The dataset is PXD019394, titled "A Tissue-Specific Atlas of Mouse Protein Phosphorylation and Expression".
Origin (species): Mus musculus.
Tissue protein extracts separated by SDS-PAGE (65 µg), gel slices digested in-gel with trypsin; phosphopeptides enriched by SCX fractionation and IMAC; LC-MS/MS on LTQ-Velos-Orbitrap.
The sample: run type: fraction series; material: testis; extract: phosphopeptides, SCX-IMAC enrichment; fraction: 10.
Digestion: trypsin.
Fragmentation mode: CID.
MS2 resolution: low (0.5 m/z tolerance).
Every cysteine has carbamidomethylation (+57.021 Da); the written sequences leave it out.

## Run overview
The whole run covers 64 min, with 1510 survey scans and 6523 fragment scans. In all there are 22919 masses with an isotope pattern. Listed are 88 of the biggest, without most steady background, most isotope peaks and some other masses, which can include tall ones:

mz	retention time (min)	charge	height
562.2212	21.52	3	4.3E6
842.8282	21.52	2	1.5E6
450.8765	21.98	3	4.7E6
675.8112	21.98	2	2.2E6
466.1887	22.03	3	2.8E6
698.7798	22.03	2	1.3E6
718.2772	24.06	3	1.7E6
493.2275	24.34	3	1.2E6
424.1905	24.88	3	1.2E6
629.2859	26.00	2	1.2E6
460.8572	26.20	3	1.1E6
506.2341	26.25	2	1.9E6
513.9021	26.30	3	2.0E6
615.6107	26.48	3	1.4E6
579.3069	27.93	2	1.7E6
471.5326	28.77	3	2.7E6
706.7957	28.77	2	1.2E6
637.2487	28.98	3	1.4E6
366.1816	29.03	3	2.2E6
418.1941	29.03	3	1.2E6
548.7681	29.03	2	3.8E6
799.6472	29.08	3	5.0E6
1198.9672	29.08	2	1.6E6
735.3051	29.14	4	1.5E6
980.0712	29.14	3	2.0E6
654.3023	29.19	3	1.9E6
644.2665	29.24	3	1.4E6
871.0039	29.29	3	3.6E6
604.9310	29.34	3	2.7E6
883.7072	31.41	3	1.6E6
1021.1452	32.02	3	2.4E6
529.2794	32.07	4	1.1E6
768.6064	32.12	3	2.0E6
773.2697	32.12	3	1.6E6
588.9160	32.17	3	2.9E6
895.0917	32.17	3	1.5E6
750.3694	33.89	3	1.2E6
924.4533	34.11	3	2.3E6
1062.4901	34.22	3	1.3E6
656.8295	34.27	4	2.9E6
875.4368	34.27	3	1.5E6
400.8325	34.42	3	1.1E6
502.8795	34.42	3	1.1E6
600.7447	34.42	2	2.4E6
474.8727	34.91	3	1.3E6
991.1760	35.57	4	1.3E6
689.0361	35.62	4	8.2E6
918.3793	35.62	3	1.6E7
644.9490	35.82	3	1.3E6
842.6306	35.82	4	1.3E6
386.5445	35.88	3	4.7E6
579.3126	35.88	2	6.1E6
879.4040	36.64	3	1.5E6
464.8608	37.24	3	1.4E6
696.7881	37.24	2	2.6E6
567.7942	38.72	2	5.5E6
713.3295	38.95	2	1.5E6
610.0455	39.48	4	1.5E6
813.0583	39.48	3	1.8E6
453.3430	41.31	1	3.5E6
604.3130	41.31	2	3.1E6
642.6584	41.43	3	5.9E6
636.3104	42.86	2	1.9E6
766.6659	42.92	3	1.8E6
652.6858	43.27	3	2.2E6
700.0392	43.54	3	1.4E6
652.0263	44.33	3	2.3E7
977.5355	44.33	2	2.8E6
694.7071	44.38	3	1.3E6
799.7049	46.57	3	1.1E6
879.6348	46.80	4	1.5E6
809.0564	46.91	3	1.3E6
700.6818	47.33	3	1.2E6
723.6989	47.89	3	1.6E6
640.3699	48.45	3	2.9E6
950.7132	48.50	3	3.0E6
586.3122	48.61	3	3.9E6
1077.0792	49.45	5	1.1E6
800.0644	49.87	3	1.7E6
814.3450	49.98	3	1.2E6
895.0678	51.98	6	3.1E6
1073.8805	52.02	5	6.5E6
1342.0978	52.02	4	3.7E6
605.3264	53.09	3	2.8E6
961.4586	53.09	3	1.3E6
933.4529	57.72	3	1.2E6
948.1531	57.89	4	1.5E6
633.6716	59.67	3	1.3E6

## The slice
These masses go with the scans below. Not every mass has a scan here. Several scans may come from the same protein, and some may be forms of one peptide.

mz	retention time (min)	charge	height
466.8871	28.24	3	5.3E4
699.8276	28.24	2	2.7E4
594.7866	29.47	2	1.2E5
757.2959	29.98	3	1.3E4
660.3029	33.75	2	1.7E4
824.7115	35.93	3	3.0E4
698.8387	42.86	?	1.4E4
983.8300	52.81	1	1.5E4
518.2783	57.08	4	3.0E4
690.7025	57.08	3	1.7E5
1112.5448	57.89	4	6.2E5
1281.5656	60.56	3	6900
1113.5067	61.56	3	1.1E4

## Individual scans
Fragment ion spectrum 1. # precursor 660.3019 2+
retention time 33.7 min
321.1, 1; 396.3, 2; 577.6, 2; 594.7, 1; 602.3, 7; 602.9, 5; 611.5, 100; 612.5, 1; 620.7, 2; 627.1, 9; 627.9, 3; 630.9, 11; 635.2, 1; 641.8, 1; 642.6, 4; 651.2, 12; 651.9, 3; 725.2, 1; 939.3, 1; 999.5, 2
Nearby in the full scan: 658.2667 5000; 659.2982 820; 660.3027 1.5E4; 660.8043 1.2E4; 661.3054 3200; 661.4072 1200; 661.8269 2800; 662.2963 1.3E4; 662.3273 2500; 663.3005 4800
Candidate: RGS(+79.97)LTFAGESSK - fairly confident
Fragment assignments: {"y3": 321.1, "b4-H3PO4": 396.3, "prec-H3PO4++": 611.5, "prec-H2O++": 651.2}

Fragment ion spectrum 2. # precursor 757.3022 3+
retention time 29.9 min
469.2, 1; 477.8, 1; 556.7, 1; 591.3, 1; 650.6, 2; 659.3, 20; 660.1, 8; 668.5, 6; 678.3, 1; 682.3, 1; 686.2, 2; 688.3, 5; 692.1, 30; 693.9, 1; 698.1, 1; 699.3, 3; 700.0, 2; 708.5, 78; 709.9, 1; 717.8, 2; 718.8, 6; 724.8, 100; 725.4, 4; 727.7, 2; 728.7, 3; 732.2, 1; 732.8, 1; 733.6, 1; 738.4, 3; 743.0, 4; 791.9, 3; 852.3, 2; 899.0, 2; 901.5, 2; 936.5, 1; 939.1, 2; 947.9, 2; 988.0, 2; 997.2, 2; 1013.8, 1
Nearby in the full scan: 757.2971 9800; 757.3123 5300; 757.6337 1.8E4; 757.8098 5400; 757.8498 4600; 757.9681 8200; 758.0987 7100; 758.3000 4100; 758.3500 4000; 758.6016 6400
Candidate: RQIAGPDS(+79.97)ES(+79.97)DHEPPSEMK - confident
Fragment assignments: {"y6": 688.3, "b18+++": 708.5, "prec-H3PO4+++": 724.8, "b7": 738.4, "b13-H3PO4++": 743.0, "b17++": 997.2}

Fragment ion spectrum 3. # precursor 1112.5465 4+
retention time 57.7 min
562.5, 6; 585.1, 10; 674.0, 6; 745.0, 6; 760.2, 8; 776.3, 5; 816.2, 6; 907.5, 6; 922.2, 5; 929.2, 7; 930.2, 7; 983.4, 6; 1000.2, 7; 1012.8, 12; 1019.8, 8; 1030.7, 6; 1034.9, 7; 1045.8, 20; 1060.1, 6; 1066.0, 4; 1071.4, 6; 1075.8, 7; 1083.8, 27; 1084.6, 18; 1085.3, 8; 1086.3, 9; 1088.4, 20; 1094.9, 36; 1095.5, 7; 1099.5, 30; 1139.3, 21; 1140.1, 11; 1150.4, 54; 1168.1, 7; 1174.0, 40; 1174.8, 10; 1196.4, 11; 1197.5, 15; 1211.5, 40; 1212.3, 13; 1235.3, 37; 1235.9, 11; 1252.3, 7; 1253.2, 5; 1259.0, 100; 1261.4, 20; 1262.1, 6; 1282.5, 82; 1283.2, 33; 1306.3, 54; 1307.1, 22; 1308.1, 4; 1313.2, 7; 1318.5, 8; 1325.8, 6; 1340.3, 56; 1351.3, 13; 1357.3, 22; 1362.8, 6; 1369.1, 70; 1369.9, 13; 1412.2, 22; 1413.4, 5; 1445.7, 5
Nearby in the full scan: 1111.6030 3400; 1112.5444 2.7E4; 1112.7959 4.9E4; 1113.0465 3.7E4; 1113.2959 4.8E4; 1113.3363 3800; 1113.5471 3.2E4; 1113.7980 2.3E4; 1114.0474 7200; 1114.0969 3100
Candidate: none found

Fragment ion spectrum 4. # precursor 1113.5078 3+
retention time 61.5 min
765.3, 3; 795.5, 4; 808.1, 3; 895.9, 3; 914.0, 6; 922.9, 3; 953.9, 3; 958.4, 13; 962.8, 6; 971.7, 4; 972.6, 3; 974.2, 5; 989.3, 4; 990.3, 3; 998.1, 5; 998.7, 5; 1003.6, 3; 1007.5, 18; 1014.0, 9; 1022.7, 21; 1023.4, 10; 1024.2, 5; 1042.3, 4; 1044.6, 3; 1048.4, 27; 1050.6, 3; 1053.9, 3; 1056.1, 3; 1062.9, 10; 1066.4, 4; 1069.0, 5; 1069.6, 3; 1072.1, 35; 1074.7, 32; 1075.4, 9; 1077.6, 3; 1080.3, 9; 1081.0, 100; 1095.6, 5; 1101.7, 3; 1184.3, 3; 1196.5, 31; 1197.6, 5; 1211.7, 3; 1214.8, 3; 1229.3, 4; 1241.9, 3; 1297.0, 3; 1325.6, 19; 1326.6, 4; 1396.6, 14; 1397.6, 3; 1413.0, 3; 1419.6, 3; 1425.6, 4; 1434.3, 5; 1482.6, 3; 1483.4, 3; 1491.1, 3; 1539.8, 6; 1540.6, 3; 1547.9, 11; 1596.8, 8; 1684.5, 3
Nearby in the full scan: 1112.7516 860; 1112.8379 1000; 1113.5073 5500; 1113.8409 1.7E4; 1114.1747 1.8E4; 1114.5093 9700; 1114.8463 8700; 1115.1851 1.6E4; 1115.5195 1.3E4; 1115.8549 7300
Candidate: SRRDS(+79.97)ICSSVSMESS(+79.97)LAEPQDELLQILK - doubtful; or S(+79.97)RRDSICSSVSMESS(+79.97)LAEPQDELLQILK - doubtful; or SRRDSICS(+79.97)SVSMESS(+79.97)LAEPQDELLQILK - doubtful; or SRRDSICSS(+79.97)VSMESS(+79.97)LAEPQDELLQILK - doubtful
Fragment assignments under the best match: {"b16-H3PO4++": 922.9, "b17-H3PO4++": 958.4, "b17++": 1007.5, "b18-H3PO4++": 1022.7, "b8": 1042.3, "y18++": 1056.1, "b18-H2O++": 1062.9, "b18++": 1072.1, "prec-H3PO4+++": 1081.0, "y10": 1196.5, "y10 13C": 1197.6, "b21++": 1241.9, "y11": 1325.6, "y11 13C": 1326.6, "y12": 1396.6, "y12 13C": 1397.6, "b24++": 1419.6, "b26-H3PO4++": 1491.1, "y26++ or b27-H3PO4++": 1547.9, "b27++": 1596.8}

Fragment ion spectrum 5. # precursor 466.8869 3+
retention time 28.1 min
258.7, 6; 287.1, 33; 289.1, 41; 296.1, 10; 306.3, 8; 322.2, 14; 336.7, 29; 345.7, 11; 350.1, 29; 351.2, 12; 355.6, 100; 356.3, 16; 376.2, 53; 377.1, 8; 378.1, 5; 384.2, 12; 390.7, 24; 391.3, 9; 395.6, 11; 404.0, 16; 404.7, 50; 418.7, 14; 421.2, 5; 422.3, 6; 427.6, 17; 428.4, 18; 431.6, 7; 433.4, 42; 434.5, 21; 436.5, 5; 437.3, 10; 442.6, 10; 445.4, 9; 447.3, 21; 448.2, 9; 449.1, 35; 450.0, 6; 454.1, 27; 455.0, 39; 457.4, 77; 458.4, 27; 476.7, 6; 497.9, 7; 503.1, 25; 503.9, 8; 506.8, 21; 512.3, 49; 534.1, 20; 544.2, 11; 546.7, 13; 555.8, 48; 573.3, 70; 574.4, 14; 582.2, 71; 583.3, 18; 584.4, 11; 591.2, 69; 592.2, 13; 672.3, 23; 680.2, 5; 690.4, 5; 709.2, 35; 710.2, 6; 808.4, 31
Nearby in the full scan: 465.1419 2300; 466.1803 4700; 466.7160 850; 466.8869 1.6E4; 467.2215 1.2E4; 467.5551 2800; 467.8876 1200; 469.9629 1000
Candidate: S(+79.97)RSLGGAVGSASGGR - tentative; or SRS(+79.97)LGGAVGSASGGR - tentative
Fragment assignments under the best match: {"y3": 289.1, "a2 or y7++": 296.1, "b7-H3PO4++": 306.3, "y8++": 345.7, "b8-H3PO4++ or b7++": 355.6, "y4": 376.2, "y4 13C": 377.1, "b9-H3PO4++": 384.2, "b8++": 404.7, "b9++": 433.4, "y5": 447.3, "b10++": 476.7, "b12-H3PO4++": 506.8, "b11++": 512.3, "y6": 534.1, "b12++": 555.8, "y7": 591.2, "y7 13C": 592.2, "y8": 690.4, "b7": 709.2, "b7 13C": 710.2, "b8": 808.4}

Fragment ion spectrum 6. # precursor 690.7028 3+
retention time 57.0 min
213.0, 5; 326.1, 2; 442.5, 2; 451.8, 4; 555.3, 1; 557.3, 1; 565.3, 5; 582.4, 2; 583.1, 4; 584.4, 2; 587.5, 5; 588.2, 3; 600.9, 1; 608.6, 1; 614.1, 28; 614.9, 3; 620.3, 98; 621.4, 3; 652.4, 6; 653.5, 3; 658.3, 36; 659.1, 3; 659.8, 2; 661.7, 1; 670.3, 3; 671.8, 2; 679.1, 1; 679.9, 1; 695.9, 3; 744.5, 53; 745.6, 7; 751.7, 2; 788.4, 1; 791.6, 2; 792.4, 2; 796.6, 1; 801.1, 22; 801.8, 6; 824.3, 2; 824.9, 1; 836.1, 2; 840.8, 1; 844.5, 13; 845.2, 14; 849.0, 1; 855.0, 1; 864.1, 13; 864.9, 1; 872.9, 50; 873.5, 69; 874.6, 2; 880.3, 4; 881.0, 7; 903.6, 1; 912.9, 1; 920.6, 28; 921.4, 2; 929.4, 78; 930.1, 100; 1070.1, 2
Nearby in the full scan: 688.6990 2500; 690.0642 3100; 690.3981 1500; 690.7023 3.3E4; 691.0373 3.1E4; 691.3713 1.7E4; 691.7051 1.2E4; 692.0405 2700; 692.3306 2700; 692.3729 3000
Candidate: LVIGSLPAHLS(+79.97)PHLFGGFK - confident
Fragment assignments: {"b2": 213.0, "y8++": 451.8, "b6-H2O": 565.3, "y17-H2O+++": 614.1, "y17+++": 620.3, "prec-H3PO4+++": 658.3, "y13++": 744.5, "y14++": 801.1, "y15++": 844.5, "y16-H2O++": 864.1, "y16++": 872.9, "y17-H2O++": 920.6, "y17++": 929.4}

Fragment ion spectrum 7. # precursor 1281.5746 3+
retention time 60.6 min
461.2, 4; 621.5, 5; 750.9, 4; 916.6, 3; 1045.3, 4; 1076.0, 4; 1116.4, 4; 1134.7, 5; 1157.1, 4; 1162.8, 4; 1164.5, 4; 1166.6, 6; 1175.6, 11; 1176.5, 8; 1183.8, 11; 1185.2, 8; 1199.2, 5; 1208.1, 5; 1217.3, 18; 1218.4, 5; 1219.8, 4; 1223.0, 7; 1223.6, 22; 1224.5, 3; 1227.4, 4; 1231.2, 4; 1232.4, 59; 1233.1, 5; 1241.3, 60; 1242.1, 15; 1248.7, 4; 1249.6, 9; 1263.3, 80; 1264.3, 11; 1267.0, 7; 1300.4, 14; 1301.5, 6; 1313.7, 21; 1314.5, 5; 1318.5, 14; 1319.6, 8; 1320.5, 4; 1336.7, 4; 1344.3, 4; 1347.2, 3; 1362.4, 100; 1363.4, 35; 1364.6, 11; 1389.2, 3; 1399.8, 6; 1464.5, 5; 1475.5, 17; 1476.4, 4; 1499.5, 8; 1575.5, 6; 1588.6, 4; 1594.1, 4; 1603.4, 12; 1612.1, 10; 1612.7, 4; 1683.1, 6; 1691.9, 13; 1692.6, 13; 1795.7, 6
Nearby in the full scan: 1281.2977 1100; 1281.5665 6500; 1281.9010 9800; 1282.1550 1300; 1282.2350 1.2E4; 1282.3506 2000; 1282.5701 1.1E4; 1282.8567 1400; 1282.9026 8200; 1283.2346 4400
Candidate: RPDTSETEEATTPCPFCQFLLPECELLCPGCK - fairly confident
Fragment assignments: {"y4": 461.2, "b9": 1045.3, "b10": 1116.4, "b20-H2O++": 1175.6, "b11": 1217.3, "b11 13C": 1218.4, "b21-H2O++ or b21-NH3++": 1232.4, "b21++": 1241.3, "y20++": 1263.3, "b12-H2O": 1300.4, "y21++": 1313.7, "b12": 1318.5, "b12 13C": 1319.6, "y11": 1362.4, "y11 13C": 1363.4, "y23++": 1399.8, "y12": 1475.5, "y12 13C": 1476.4, "b14": 1575.5, "y13": 1588.6, "b27++": 1612.1, "b28++": 1691.9}

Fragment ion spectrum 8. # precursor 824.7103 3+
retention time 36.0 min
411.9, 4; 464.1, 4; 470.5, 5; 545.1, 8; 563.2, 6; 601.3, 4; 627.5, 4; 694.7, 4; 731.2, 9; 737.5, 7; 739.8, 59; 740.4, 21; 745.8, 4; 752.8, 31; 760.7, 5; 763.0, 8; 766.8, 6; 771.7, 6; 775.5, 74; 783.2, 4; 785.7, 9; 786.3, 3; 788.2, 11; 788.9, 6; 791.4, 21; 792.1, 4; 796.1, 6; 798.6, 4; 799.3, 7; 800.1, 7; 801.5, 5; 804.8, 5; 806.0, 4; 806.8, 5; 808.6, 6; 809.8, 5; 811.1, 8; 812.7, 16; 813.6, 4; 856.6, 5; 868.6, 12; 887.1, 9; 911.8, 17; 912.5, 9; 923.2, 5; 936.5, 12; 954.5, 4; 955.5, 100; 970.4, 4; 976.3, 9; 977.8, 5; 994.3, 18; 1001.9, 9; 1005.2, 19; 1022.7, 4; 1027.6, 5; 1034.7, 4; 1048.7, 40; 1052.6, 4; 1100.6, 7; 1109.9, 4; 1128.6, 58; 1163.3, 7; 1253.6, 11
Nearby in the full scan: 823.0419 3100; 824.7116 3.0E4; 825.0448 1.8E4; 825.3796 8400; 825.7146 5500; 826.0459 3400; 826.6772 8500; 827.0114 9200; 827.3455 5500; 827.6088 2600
Candidate: SECSVSSSVAPKPEAQQVMYCK - confident
Fragment assignments: {"b4": 464.1, "b5": 563.2, "y12++": 739.8, "y20+++": 752.8, "y13++": 775.5, "y15++": 868.6, "b17++": 887.1, "y16++": 911.8, "b18++": 936.5, "y17++": 955.5, "b10-H2O": 976.3, "b10": 994.3, "b19++": 1001.9, "y18++": 1005.2, "y8": 1027.6, "y19++": 1048.7, "y20++": 1128.6, "y10": 1253.6}

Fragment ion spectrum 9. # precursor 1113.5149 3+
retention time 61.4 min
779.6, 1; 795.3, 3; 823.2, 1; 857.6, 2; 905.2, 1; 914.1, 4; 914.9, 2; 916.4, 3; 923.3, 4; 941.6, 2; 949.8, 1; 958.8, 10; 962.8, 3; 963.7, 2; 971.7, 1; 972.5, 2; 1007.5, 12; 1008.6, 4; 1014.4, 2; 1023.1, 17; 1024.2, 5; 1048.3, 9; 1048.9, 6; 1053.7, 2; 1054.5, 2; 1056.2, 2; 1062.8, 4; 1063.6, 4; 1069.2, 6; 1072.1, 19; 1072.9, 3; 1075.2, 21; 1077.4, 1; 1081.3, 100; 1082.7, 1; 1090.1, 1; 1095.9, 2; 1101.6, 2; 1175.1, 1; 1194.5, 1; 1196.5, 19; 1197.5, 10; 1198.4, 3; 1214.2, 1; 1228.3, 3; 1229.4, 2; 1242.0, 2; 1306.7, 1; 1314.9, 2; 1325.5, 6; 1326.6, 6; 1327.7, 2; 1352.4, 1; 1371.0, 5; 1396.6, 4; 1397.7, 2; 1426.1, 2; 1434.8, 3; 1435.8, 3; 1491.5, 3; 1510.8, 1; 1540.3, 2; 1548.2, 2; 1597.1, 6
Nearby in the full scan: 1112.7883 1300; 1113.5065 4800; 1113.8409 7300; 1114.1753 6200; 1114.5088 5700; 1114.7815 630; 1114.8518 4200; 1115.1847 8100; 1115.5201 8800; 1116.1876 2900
Candidate: SRRDS(+79.97)ICSSVS(+79.97)MESSLAEPQDELLQILK - doubtful; or SRRDS(+79.97)ICS(+79.97)SVSMESSLAEPQDELLQILK - doubtful; or S(+79.97)RRDSICSSVS(+79.97)MESSLAEPQDELLQILK - doubtful; or SRRDS(+79.97)ICSS(+79.97)VSMESSLAEPQDELLQILK - doubtful
Fragment assignments under the best match: {"b6": 795.3, "b17-H3PO4++": 958.8, "b17++": 1007.5, "b18-H3PO4++": 1023.1, "b18-H2O++": 1062.8, "b18++": 1072.1, "prec-H3PO4+++": 1081.3, "y10": 1196.5, "y10 13C": 1197.5, "b10": 1228.3, "b10 13C": 1229.4, "y11": 1325.5, "y12": 1396.6, "y12 13C": 1397.7, "b25-H3PO4++": 1434.8}

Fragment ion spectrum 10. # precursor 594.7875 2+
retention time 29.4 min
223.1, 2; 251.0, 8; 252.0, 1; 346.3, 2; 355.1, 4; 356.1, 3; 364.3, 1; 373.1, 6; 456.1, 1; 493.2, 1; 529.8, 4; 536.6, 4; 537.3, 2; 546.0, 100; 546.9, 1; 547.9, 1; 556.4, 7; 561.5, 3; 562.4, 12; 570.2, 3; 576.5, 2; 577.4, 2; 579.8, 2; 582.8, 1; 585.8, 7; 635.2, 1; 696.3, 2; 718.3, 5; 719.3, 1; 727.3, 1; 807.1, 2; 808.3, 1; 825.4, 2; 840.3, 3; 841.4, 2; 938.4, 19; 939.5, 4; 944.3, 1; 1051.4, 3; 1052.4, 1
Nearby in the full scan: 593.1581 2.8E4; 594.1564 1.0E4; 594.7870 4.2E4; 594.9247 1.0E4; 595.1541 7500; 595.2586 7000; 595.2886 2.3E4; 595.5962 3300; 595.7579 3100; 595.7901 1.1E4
Candidate: HLLEAAT(+79.97)PEK - confident
Fragment assignments: {"b2": 251.0, "y3-H2O": 355.1, "y3": 373.1, "y4-H3PO4": 456.1, "prec-H3PO4++": 546.0, "prec-H2O++": 585.8, "b7-H3PO4": 718.3, "b7-H3PO4 13C": 719.3, "y7-H3PO4": 727.3, "y7-H2O": 807.1, "y7": 825.4, "y8-H3PO4": 840.3, "y8-H3PO4 13C": 841.4, "y8": 938.4, "y8 13C": 939.5, "b9-H3PO4": 944.3, "y9": 1051.4, "y9 13C": 1052.4}

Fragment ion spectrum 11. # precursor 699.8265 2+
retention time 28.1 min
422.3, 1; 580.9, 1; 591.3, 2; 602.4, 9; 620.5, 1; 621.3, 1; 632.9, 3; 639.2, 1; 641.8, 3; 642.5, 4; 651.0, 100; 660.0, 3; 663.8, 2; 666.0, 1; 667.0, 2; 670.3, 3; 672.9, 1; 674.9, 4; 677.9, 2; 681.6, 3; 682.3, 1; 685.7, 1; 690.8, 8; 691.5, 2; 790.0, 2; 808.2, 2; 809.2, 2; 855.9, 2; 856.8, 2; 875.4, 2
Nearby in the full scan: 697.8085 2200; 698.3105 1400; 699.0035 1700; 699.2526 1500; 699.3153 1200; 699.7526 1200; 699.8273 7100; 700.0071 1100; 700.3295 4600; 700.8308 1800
Candidate: S(+79.97)RSLGGAVGSASGGR - tentative; or SRS(+79.97)LGGAVGSASGGR - tentative
Fragment assignments under the best match: {"y7": 591.3, "prec-H3PO4++": 651.0, "prec-H2O++": 690.8, "b8": 808.2}

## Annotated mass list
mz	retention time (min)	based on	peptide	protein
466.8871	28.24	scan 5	S(+79.97)RSLGGAVGSASGGR (site uncertain)	Znrf2
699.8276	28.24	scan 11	S(+79.97)RSLGGAVGSASGGR (site uncertain)	Znrf2
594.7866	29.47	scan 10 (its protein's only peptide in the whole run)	HLLEAAT(+79.97)PEK	Rec8 (rests on one peptide)
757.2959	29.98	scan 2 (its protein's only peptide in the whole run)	RQIAGPDS(+79.97)ES(+79.97)DHEPPSEMK	Ncapg (rests on one peptide)
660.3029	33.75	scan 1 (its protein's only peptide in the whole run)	RGS(+79.97)LTFAGESSK	Fam83h (rests on one peptide)
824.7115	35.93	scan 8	SECSVSSSVAPKPEAQQVMYCK	Bub1
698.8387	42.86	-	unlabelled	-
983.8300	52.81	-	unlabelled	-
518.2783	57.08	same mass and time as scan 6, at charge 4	LVIGSLPAHLS(+79.97)PHLFGGFK	Znrf2
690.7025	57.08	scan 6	LVIGSLPAHLS(+79.97)PHLFGGFK	Znrf2
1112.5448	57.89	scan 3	unlabelled	-
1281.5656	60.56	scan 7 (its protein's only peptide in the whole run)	RPDTSETEEATTPCPFCQFLLPECELLCPGCK	Wdr19 (rests on one peptide)
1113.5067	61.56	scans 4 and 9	SRRDS(+79.97)ICSSVSMESS(+79.97)LAEPQDELLQILK (only a guess)	Golga3, if the peptide is right

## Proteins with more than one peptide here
- Scans 5, 6 and 11: 2 peptides of E3 ubiquitin-protein ligase ZNRF2 (Znrf2, Q71FD5). These scans cover residues 73-87 and 137-155 of its 238 residues.